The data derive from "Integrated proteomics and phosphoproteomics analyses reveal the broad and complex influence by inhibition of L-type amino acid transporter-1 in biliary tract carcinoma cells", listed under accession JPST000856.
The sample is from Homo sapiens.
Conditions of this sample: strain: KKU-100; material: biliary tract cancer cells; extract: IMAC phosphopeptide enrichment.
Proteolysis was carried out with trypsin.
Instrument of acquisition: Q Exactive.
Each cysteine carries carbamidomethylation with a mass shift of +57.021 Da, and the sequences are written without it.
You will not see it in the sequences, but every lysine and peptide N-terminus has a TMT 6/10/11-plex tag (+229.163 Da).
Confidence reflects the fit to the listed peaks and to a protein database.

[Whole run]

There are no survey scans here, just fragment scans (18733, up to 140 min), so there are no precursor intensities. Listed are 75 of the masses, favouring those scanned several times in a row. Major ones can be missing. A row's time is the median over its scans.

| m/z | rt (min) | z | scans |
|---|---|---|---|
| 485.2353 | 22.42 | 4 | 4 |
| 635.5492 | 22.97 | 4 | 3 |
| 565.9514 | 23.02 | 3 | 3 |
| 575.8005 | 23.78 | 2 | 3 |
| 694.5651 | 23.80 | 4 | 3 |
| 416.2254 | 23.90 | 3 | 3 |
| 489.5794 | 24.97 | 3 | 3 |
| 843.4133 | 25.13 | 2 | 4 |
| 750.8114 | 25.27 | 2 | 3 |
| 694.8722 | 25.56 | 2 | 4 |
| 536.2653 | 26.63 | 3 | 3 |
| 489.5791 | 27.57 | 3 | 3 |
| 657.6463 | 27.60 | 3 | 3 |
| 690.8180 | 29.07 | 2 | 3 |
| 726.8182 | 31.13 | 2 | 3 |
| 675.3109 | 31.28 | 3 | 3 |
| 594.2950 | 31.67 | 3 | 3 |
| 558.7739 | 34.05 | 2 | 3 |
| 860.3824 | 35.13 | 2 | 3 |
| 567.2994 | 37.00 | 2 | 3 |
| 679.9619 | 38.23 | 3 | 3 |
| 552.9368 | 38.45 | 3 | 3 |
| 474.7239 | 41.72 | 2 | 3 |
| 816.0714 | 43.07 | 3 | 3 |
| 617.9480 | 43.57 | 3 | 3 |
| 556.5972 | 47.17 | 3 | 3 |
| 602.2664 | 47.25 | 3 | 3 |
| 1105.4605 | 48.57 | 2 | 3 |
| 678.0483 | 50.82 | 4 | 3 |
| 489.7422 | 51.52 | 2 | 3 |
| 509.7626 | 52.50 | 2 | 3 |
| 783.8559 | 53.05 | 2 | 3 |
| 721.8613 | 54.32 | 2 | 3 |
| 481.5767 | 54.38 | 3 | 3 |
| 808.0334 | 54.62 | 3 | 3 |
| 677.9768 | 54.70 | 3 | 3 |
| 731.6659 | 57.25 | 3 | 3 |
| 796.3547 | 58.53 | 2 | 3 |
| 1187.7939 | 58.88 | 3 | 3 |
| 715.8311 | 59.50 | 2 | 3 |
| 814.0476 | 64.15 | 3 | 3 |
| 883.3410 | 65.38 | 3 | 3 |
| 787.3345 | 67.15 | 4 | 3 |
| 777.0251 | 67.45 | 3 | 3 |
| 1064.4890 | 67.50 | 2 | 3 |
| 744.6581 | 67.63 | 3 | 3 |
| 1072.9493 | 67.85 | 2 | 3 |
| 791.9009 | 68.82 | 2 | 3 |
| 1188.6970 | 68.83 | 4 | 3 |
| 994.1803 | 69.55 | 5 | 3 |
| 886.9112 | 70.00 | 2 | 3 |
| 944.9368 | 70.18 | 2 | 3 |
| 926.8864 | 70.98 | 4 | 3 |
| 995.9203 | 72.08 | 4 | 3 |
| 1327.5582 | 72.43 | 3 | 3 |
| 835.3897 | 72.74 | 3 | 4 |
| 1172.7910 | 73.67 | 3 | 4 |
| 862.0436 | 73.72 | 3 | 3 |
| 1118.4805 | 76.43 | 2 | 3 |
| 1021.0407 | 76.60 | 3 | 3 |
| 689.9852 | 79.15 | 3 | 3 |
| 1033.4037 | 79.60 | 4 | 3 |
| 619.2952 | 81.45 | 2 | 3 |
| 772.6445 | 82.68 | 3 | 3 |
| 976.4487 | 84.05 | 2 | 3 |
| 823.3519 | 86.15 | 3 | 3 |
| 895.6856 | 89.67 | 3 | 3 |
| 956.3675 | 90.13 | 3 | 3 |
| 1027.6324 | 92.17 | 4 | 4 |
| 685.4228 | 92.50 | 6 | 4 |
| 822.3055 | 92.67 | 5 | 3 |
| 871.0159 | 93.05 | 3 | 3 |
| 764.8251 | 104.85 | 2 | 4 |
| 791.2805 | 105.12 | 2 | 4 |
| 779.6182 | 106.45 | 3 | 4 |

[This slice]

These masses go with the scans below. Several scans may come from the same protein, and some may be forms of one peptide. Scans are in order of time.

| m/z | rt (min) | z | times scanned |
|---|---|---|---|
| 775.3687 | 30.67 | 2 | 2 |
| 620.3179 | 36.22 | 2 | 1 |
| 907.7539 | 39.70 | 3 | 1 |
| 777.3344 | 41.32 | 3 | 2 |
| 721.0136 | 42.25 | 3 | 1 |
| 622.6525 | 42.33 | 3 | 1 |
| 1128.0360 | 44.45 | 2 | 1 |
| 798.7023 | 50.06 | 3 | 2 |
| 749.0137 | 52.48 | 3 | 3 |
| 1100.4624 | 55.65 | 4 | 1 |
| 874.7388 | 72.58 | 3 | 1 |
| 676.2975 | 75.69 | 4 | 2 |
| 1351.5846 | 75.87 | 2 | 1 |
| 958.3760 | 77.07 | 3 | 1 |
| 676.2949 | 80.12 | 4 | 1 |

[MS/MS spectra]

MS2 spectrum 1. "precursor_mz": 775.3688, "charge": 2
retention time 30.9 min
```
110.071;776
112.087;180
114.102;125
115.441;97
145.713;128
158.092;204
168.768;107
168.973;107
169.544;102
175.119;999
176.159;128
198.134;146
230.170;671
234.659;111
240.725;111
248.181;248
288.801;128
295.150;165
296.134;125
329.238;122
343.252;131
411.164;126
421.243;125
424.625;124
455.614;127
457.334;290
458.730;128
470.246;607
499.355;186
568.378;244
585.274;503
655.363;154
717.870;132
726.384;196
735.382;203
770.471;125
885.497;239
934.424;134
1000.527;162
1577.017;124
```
Best match: not identified

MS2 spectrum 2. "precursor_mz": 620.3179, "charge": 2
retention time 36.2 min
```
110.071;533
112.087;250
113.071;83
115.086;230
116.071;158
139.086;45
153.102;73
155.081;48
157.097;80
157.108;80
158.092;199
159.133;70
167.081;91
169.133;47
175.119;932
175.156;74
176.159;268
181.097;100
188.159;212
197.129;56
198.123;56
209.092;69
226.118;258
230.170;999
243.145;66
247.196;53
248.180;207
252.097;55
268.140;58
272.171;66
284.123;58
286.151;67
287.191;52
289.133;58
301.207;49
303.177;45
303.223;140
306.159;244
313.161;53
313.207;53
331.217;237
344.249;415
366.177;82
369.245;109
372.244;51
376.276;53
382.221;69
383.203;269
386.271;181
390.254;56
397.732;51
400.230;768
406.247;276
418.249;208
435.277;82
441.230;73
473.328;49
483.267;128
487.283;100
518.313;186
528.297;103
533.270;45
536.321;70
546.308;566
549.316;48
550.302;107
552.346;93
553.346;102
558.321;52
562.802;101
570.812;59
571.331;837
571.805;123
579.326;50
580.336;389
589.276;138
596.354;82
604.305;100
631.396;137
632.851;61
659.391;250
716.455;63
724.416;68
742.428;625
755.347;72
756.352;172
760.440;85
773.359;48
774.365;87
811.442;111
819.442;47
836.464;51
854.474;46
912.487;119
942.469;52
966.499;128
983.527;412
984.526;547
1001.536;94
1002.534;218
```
Best match: TSQLT[Phospho]PQR [confident]
Peak identities:
112.087  imm(R-NH3)
157.108  y1-H2O
158.092  y1-NH3
175.119  y1
230.170  tag ion
286.151  y2-NH3
303.177  y2
303.223  a1
331.217  b1
382.221  y3-H2O
383.203  y3-NH3
390.254  a2
400.230  y3
418.249  b2
483.267  y4-H3PO4
518.313  a3
528.297  b3-H2O
546.308  b3
571.331  parent-H3PO4++
596.354  y5-H3PO4
631.396  a4
659.391  b4
724.416  y6-H3PO4
742.428  b5-H3PO4
811.442  y7-H3PO4

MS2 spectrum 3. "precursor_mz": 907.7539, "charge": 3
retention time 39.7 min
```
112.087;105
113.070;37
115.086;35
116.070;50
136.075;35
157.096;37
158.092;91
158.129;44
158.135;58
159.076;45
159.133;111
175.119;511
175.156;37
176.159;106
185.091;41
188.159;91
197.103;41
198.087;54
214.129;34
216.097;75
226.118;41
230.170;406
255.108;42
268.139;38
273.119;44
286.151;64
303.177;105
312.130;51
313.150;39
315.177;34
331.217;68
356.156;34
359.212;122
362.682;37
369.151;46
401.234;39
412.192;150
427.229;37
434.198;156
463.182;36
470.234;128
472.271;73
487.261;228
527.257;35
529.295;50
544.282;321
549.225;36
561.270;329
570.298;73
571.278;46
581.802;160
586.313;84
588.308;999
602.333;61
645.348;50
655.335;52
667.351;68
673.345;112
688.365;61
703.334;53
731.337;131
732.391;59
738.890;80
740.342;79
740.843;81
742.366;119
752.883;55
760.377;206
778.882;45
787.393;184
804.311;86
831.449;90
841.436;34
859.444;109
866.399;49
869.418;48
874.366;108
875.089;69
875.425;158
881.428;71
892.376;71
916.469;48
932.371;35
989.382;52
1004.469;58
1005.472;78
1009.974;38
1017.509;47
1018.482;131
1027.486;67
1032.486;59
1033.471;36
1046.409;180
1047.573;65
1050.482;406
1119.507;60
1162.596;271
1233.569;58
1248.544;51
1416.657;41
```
Best match: ESDKEDGRES[Phospho]PSYDTPSQR [confident]
Peak identities:
112.087  imm(R-NH3)
136.075  imm(Y)
157.096  internal-PS-CO
158.092  y1-NH3
175.119  y1
185.091  internal-PS
198.087  internal-SQ-H2O
214.129  internal-GR
216.097  internal-SQ
230.170  tag ion
286.151  y2-NH3
303.177  y2
313.150  internal-PSQ
331.217  a1
359.212  b1
463.182  internal-PSYD
470.234  y4-NH3
487.261  y4
561.270  b3
570.298  y5-H2O
571.278  y5-NH3
581.802  b6++
588.308  y5
602.333  internal-DKE
688.365  b8++
703.334  y6
731.337  y13-H3PO4++
752.883  b9++
787.393  b10-H3PO4++
866.399  y7
875.089  parent-H3PO4+++
875.425  parent-H3PO4+++ iso1
1018.482  b14-H3PO4++
1047.573  b5
1050.482  y9
1119.507  y10-H3PO4
1162.596  b6
1248.544  y11-H3PO4

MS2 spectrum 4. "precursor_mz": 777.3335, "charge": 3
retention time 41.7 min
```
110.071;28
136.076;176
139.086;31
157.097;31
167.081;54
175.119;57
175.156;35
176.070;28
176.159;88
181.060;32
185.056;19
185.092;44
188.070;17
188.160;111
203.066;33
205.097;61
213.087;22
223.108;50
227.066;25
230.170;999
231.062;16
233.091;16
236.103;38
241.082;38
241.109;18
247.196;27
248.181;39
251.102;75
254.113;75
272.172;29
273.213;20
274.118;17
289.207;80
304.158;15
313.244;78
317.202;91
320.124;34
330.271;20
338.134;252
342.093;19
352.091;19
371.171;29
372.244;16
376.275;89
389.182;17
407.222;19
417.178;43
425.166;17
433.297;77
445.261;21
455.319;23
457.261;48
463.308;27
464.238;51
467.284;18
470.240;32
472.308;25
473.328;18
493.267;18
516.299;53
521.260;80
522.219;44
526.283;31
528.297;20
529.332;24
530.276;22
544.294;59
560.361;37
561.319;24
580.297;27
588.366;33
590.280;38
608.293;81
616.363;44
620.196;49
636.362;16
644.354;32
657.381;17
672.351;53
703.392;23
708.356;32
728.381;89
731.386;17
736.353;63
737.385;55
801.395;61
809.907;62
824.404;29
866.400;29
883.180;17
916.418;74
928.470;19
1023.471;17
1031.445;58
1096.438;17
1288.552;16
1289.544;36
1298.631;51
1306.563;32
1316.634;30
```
Best match: SM[Oxidation]GSQEDDSGNKPSS[Phospho]YS [tentative]; else SM[Oxidation]GSQEDDSGNKPSSYS[Phospho] [doubtful]; else SM[Oxidation]GSQEDDSGNKPS[Phospho]SYS [doubtful]
Peak identities under the best match:
136.076  imm(Y)
230.170  tag ion
251.102  y2-H2O
289.207  a1
317.202  b1
338.134  y3-H3PO4
352.091  internal-PSS[Phospho]
425.166  y4-H3PO4
457.261  b3-CH4SO
464.238  b2
493.267  a3
521.260  b3
522.219  y5-H3PO4
529.332  internal-GNK
544.294  b4-CH4SO
580.297  a4
590.280  b4-H2O
608.293  b4
616.363  internal-SGNK
620.196  y5
672.351  b5-CH4SO
708.356  a5
736.353  b5
801.395  b6-CH4SO
916.418  b7-CH4SO
1031.445  b15++
1289.544  b11-CH4SO

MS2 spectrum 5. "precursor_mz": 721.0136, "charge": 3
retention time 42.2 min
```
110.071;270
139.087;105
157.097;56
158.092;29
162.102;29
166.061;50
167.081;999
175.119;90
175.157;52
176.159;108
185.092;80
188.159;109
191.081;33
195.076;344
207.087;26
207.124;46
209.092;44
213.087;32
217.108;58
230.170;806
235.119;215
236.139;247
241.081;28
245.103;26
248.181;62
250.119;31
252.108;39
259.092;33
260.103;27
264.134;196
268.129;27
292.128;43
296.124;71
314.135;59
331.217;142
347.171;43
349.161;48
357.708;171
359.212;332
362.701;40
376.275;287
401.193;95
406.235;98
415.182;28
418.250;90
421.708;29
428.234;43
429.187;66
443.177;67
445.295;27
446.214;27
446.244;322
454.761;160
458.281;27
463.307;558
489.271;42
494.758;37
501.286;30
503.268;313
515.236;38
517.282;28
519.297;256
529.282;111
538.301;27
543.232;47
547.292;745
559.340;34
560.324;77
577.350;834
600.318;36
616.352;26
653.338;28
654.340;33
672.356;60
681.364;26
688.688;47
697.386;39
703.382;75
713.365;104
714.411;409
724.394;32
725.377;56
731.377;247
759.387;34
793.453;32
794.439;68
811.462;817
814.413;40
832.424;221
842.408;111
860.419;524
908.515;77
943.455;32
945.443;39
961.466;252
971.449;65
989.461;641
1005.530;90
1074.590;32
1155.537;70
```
Best match: ESTPSEEPS[Phospho]PPHNSK [confident]
Peak identities:
110.071  imm(H)
157.097  internal-PS-CO
167.081  internal-PS-H2O
185.092  internal-PS
207.124  internal-PH-CO
230.170  tag ion
235.119  internal-PH
241.081  internal-EE-H2O
252.108  internal-HN
259.092  internal-EE
296.124  internal-PSE-H2O
314.135  internal-PSE
331.217  a1
349.161  internal-PHN
357.708  y4++
359.212  b1
376.275  y1
406.235  y5++
415.182  internal-TPSE
418.250  a2
428.234  b2-H2O
443.177  internal-PSEE
445.295  y2-H2O
446.214  internal-PPHN
446.244  b2
454.761  y6++
463.307  y2
489.271  y7-H3PO4++
519.297  a3
529.282  b3-H2O
547.292  b3
559.340  y3-H2O
560.324  y3-NH3
577.350  y3
697.386  y4-NH3
703.382  a5
713.365  b5-H2O
714.411  y4
731.377  b5
793.453  y5-H2O
794.439  y5-NH3
811.462  y5
832.424  a6
842.408  b6-H2O
860.419  b6
908.515  y6
961.466  a7
971.449  b7-H2O
989.461  b7
1074.590  y8-H3PO4
1155.537  b9-H3PO4

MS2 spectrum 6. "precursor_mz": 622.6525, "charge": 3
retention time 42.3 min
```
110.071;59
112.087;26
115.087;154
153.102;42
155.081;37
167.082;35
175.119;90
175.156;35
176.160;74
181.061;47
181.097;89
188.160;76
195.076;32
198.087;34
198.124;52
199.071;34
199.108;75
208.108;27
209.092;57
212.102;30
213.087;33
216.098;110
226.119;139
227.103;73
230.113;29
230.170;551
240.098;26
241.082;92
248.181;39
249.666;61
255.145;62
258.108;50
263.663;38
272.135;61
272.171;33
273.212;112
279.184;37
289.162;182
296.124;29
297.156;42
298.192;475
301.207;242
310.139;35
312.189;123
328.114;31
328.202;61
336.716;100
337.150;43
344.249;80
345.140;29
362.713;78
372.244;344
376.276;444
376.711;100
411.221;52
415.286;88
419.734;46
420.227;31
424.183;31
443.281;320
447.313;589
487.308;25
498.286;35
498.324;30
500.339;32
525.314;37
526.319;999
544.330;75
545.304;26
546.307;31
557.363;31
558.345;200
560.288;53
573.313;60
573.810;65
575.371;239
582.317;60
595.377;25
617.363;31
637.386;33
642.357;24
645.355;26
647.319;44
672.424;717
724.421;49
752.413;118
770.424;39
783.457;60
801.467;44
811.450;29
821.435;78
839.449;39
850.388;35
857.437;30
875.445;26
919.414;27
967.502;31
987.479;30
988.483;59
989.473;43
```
Best match: AAAT[Phospho]PESQEPQAK [confident]
Peak identities:
198.087  internal-SQ-H2O
198.124  internal-PQ-CO
199.108  internal-PE-CO
209.092  internal-PE-H2O
216.098  internal-SQ
226.119  internal-PQ
227.103  internal-PE
230.113  internal-QE-CO
230.170  tag ion
240.098  internal-QE-H2O
258.108  internal-QE
273.212  a1
297.156  internal-PQA
301.207  b1
328.202  y4-NH3++
336.716  y4++
344.249  a2
345.140  internal-ESQ
372.244  b2
376.276  y1
415.286  a3
443.281  b3
447.313  y2
526.319  b4-H3PO4
557.363  y3-H2O
558.345  y3-NH3
575.371  y3
672.424  y4
752.413  b6-H3PO4
783.457  y5-H2O
801.467  y5
839.449  b7-H3PO4
850.388  b6
919.414  b7-H2O
967.502  b8-H3PO4

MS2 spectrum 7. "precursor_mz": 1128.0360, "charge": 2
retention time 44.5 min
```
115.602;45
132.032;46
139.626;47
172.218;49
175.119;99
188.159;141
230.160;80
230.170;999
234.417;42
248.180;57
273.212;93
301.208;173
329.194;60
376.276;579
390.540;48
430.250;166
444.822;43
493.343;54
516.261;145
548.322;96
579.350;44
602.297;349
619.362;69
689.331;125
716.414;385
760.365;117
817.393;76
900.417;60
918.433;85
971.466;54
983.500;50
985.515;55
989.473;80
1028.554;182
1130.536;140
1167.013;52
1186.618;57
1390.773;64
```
Best match: AEGDSAGTAGT[Phospho]PGGTPAGDK [fairly confident]
Peak identities:
230.170  tag ion
273.212  a1
301.208  b1
376.276  y1
430.250  b2
548.322  y3
602.297  b4
619.362  y4
689.331  b5
716.414  y5
760.365  b6
817.393  b7
900.417  b8-H2O
918.433  b8
971.466  b9-H2O
989.473  b9
1028.554  y9

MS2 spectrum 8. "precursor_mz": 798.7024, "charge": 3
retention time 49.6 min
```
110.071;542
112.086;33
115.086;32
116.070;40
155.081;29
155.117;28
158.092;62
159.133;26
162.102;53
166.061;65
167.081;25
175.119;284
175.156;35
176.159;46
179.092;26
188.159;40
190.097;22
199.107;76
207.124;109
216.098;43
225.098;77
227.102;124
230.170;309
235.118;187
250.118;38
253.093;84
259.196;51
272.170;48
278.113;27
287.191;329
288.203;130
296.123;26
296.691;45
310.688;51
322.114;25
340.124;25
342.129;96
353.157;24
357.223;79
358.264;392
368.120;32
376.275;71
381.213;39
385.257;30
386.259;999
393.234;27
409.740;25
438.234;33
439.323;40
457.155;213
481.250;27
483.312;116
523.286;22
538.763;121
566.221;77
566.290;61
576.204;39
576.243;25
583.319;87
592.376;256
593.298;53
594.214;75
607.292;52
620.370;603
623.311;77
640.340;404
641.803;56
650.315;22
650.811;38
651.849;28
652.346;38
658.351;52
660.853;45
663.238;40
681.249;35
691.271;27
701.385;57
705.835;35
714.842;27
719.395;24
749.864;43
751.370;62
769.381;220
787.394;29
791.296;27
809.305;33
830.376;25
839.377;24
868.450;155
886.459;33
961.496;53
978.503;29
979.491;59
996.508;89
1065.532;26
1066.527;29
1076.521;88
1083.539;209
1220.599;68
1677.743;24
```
Best match: GVPHPEDDHSQVEGPES[Phospho]LR [confident]
Peak identities:
110.071  imm(H)
112.086  imm(R-NH3)
155.081  internal-GP
158.092  y1-NH3
175.119  y1
199.107  internal-PE-CO
207.124  internal-PH-CO
216.098  internal-SQ
225.098  internal-HS
227.102  internal-PE
230.170  tag ion
235.118  internal-PH
253.093  internal-DH
259.196  a1
287.191  b1
288.203  y2
310.688  b4++
322.114  internal-DHS-H2O
340.124  internal-DHS
342.129  internal-PED
353.157  internal-HSQ
357.223  y3-H3PO4
358.264  a2
368.120  internal-DDH
386.259  b2
457.155  internal-PEDD
481.250  b7++
483.312  b3
538.763  b8++
576.243  internal-PHPED
583.319  y5-H3PO4
592.376  a4
594.214  internal-PEDDH
607.292  b9++
620.370  b4
640.340  y6-H3PO4
641.803  b10-H2O++
650.811  b10++
681.249  internal-PEDDHS
691.271  internal-PHPEDD
705.835  b11-H2O++
714.842  b11++
769.381  y7-H3PO4
868.450  y8-H3PO4
961.496  b7
996.508  y9-H3PO4
1076.521  b8
1083.539  y10-H3PO4
1220.599  y11-H3PO4

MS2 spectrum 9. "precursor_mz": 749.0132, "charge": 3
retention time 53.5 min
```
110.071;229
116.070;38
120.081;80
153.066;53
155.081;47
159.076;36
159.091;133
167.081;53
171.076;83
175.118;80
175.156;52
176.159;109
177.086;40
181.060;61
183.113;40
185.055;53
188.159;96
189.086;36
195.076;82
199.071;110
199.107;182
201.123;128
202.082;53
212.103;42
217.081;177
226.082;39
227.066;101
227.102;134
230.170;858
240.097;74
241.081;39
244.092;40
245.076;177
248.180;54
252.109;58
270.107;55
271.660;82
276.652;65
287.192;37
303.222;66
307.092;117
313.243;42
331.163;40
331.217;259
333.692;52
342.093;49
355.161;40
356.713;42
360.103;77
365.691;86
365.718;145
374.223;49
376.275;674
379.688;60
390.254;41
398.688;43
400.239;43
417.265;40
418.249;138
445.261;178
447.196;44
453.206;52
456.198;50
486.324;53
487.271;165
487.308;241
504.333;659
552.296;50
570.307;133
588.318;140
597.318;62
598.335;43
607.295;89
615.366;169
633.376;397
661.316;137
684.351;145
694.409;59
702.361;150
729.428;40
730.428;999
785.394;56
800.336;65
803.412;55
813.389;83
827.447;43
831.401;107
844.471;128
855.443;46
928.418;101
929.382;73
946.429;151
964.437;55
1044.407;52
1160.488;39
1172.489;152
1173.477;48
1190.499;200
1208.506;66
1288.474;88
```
Best match: TSS[Phospho]TNEDEDLNPEQK [leaning]; else TSST[Phospho]NEDEDLNPEQK [doubtful]
Peak identities under the best match:
199.107  internal-PE-CO
212.103  internal-NP
217.081  internal-ED-CO
226.082  internal-NE-H2O
227.066  internal-ED-H2O
227.102  internal-PE
230.170  tag ion
244.092  internal-NE
245.076  internal-ED
303.222  a1
331.217  b1
342.093  internal-DED-H2O
355.161  internal-PEQ
356.713  y4-H2O++
360.103  internal-DED
365.718  y4++
376.275  y1
390.254  a2
400.239  b2-H2O
418.249  b2
486.324  y2-H2O
487.271  b3-H3PO4
487.308  y2-NH3
504.333  y2
588.318  b4-H3PO4
615.366  y3-H2O
633.376  y3
702.361  b5-H3PO4
730.428  y4
800.336  b5
827.447  y5-NH3
831.401  b6-H3PO4
844.471  y5
929.382  b6
946.429  b7-H3PO4
1044.407  b7
1190.499  b9-H3PO4
1288.474  b9

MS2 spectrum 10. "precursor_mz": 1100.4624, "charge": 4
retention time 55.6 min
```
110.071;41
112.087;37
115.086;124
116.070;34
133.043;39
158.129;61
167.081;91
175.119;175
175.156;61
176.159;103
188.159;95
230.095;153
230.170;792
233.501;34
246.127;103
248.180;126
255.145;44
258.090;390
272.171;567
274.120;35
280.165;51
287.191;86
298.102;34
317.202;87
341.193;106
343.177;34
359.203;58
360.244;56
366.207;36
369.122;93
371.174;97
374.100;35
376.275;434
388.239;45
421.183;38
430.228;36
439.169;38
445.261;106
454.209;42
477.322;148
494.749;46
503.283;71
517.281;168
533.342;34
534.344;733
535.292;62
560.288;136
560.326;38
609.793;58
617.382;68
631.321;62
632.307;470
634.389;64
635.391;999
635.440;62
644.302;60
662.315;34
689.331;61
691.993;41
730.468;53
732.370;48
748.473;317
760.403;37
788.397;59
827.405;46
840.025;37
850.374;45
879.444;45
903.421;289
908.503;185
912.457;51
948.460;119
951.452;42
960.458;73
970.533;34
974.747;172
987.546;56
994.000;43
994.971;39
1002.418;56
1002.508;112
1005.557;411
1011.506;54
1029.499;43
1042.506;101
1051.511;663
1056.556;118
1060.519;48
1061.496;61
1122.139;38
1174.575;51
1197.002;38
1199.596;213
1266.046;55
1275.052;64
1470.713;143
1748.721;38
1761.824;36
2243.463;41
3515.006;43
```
Best match: SQEREETES[Phospho]KCDS[Phospho]EGEEDEEDM[Oxidation]EPCLTGTK isolated at M+1 [fairly confident]; else SQEREET[Phospho]ESKCDS[Phospho]EGEEDEEDM[Oxidation]EPCLTGTK isolated at M+1 [doubtful]
Peak identities under the best match:
112.087  imm(R-NH3)
133.043  imm(C(cam))
230.170  tag ion
317.202  b1
371.174  internal-PCL
376.275  y1
430.228  b5++
445.261  b2
477.322  y2
494.749  b6++
503.283  y7++
534.344  y3
609.793  b8++
617.382  y4-H2O
632.307  y9-H2O++
635.391  y4
644.302  b9-H3PO4++
730.468  y5-H2O
748.473  y5
908.503  y6
960.458  b12-H3PO4++
987.546  y7-H2O
1005.557  y7
1266.046  b17-H3PO4++

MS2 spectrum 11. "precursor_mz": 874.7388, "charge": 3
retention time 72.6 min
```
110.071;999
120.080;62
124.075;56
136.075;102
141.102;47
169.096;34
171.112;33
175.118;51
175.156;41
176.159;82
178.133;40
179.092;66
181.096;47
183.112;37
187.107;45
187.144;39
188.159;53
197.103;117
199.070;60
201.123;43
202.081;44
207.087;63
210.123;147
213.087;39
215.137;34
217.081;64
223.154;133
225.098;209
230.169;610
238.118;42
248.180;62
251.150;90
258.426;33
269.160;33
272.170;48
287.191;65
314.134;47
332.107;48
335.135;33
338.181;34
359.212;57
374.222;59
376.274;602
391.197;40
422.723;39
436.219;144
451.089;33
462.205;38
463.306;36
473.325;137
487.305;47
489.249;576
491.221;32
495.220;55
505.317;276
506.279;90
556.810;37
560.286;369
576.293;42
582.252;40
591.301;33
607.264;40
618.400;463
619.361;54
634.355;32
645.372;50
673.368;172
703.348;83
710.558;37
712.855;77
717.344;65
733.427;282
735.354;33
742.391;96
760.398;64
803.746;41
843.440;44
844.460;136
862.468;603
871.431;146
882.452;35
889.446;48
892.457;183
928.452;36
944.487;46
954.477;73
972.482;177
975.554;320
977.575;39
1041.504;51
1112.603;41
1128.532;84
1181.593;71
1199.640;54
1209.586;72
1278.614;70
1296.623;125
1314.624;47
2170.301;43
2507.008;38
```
Best match: GSDALSET[Phospho]SS[Phospho]VSHIEDLEK [doubtful]; else GSDALSET[Phospho]S[Phospho]SVSHIEDLEK [doubtful]; else GSDALSETS[Phospho]S[Phospho]VSHIEDLEK [doubtful]
Peak identities under the best match:
110.071  imm(H)
169.096  internal-VS-H2O
183.112  internal-LS-H2O
187.107  internal-VS
197.103  internal-SH-CO
199.070  internal-SE-H2O
201.123  internal-LS
207.087  internal-SH-H2O
217.081  internal-SE
223.154  internal-HI-CO
225.098  internal-SH
230.169  tag ion
251.150  internal-HI
287.191  b1
338.181  internal-SHI
374.222  b2
376.274  y1
487.305  y2-H2O
489.249  b3
495.220  internal-HIED
505.317  y2
556.810  y7++
560.286  b4
618.400  y3
645.372  a5
673.368  b5
733.427  y4
742.391  b6-H2O
760.398  b6
844.460  y5-H2O
862.468  y5
871.431  b7-H2O
889.446  b7
972.482  b8-H3PO4
975.554  y6
1112.603  y7
1199.640  y8

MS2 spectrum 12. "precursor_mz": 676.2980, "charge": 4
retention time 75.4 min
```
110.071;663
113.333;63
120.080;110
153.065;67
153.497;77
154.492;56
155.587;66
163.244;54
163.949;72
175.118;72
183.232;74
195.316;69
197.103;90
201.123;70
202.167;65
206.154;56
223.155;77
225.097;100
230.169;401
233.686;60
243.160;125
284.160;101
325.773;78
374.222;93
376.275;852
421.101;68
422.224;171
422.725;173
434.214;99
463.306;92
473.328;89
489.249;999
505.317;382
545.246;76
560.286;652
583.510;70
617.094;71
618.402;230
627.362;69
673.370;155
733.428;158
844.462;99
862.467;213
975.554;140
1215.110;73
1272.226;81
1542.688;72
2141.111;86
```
Best match: GSDALS[Phospho]ETS[Phospho]S[Phospho]VSHIEDLEK [doubtful]; else GSDALS[Phospho]ETS[Phospho]SVS[Phospho]HIEDLEK [doubtful]; else GSDALS[Phospho]ET[Phospho]SS[Phospho]VSHIEDLEK [doubtful]; else GSDALS[Phospho]ETSS[Phospho]VS[Phospho]HIEDLEK [doubtful]
Peak identities under the best match:
110.071  imm(H)
197.103  internal-SH-CO
225.097  internal-SH
230.169  tag ion
374.222  b2
376.275  y1
489.249  b3
505.317  y2
560.286  b4
618.402  y3
673.370  b5
733.428  y4
844.462  y5-H2O
862.467  y5
975.554  y6

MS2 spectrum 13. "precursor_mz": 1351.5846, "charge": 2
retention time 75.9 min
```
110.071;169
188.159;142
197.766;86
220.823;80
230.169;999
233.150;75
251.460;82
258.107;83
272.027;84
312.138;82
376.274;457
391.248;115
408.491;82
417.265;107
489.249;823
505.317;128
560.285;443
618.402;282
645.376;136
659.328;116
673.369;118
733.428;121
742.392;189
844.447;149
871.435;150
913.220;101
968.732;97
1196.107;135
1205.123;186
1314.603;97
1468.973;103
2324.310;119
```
Best match: GSDALS[Phospho]ETS[Phospho]SVS[Phospho]HIEDLEK [doubtful]; else GSDALS[Phospho]ETSS[Phospho]VS[Phospho]HIEDLEK [doubtful]; else GSDALS[Phospho]ETS[Phospho]S[Phospho]VSHIEDLEK [doubtful]; else GSDALS[Phospho]ET[Phospho]SSVS[Phospho]HIEDLEK [doubtful]
Peak identities under the best match:
110.071  imm(H)
230.169  tag ion
376.274  y1
489.249  b3
505.317  y2
560.285  b4
618.402  y3
645.376  a5
673.369  b5
733.428  y4
742.392  b6-H3PO4
871.435  b7-H3PO4

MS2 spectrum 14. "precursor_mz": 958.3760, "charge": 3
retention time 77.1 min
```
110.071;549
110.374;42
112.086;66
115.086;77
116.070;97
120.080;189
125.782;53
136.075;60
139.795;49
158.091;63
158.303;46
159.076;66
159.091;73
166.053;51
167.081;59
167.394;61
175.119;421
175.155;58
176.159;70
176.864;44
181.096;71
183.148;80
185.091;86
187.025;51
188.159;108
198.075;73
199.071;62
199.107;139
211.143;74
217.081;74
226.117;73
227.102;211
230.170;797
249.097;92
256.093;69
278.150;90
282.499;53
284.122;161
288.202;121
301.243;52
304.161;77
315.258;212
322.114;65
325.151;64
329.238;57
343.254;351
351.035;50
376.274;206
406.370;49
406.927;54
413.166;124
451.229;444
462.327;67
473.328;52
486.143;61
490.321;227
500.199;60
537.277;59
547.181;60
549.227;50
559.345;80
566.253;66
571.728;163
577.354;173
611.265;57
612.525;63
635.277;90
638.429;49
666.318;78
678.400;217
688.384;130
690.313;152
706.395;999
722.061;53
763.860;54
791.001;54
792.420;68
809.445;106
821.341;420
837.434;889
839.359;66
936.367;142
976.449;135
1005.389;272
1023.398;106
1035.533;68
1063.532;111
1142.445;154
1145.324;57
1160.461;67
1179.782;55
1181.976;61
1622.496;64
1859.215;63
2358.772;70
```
Best match: IFSEMPEGES[Phospho]AQHSDGES[Phospho]DFER [fairly confident]
Peak identities:
110.071  imm(H)
112.086  imm(R-NH3)
120.080  imm(F)
158.091  y1-NH3
175.119  y1
199.071  internal-SE-H2O
199.107  internal-PE-CO
217.081  internal-SE
226.117  y3++
227.102  internal-PE
230.170  tag ion
284.122  internal-PEG
304.161  y2
315.258  a1
343.254  b1
413.166  internal-PEGE
451.229  y3
462.327  a2
490.321  b2
549.227  y4-NH3
559.345  b3-H2O
566.253  y4
577.354  b3
635.277  y5-H3PO4
678.400  a4
688.384  b4-H2O
706.395  b4
809.445  a5
821.341  y7-H3PO4
837.434  b5
936.367  y8-H3PO4
1023.398  y9-H3PO4
1035.533  a7
1063.532  b7
1160.461  y10-H3PO4

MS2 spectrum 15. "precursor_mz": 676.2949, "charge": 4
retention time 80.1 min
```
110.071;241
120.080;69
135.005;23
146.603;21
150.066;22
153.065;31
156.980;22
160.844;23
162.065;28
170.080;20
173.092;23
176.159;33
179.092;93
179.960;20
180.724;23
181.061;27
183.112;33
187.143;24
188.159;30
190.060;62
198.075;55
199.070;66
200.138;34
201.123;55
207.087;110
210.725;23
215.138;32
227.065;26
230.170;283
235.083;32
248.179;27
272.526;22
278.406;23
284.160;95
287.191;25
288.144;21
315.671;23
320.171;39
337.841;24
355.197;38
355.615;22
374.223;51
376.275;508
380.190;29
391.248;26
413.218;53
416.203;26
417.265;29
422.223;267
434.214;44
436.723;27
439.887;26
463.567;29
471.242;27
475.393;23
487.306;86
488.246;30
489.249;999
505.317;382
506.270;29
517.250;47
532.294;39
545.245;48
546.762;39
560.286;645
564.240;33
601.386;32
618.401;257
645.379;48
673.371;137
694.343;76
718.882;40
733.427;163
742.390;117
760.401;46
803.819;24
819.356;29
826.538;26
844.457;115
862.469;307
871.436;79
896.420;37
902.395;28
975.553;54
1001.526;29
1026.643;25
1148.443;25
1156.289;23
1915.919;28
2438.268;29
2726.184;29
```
Best match: GSDALSET[Phospho]S[Phospho]S[Phospho]VSHIEDLEK [doubtful]; else GSDALSETS[Phospho]S[Phospho]VS[Phospho]HIEDLEK [doubtful]; else GSDALSET[Phospho]S[Phospho]SVS[Phospho]HIEDLEK [doubtful]; else GSDALSET[Phospho]SS[Phospho]VS[Phospho]HIEDLEK [doubtful]
Peak identities under the best match:
110.071  imm(H)
183.112  internal-LS-H2O
201.123  internal-LS
230.170  tag ion
287.191  b1
374.223  b2
376.275  y1
380.190  internal-HIE
471.242  b3-H2O
487.306  y2-H2O
489.249  b3
505.317  y2
532.294  a4
560.286  b4
618.401  y3
645.379  a5
673.371  b5
733.427  y4
742.390  b6-H2O
760.401  b6
844.457  y5-H2O
862.469  y5
871.436  b7-H2O
975.553  y6

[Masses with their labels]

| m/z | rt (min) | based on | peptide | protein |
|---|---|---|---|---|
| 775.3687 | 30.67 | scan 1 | no label | - |
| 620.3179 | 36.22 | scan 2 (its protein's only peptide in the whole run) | TSQLT[Phospho]PQR | IFT46 (rests on one peptide) |
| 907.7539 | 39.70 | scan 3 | ESDKEDGRES[Phospho]PSYDTPSQR | SLC4A7 |
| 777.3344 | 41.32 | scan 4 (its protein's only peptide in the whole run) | SM[Oxidation]GSQEDDSGNKPSS[Phospho]YS (site uncertain) | COPS3 (rests on one peptide) |
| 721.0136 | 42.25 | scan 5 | ESTPSEEPS[Phospho]PPHNSK | ARHGAP21 |
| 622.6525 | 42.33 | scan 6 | AAAT[Phospho]PESQEPQAK | MARCKSL1 |
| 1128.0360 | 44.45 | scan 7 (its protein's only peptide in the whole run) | AEGDSAGTAGT[Phospho]PGGTPAGDK | SMARCD2 (rests on one peptide) |
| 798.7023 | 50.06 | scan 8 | GVPHPEDDHSQVEGPES[Phospho]LR | PDXDC1 |
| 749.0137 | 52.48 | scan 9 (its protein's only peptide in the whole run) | TSS[Phospho]TNEDEDLNPEQK (site uncertain) | TCF12 (rests on one peptide) |
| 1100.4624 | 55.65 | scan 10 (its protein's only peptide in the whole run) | SQEREETES[Phospho]KCDS[Phospho]EGEEDEEDM[Oxidation]EPCLTGTK isolated at M+1 (site uncertain) | ARID4A (rests on one peptide) |
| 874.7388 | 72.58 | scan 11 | GSDALSET[Phospho]SS[Phospho]VSHIEDLEK (site uncertain) | PDXDC1 |
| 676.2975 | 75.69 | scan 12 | GSDALS[Phospho]ETS[Phospho]S[Phospho]VSHIEDLEK (only a guess) | PDXDC1, if the peptide is right |
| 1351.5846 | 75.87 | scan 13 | GSDALS[Phospho]ETS[Phospho]SVS[Phospho]HIEDLEK (only a guess) | PDXDC1, if the peptide is right |
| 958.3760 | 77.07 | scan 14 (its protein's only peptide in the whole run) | IFSEMPEGES[Phospho]AQHSDGES[Phospho]DFER | ZSCAN2 (rests on one peptide) |
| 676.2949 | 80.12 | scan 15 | GSDALSET[Phospho]S[Phospho]S[Phospho]VSHIEDLEK (site uncertain) | PDXDC1 |

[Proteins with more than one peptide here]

- Scans 8, 11 and 15: 2 peptides of Pyridoxal-dependent decarboxylase domain-containing protein 1 (PDXDC1, Q6P996). These scans cover residues 713-731 and 770-788 of its 788 residues. Scans 12 and 13 may belong here too.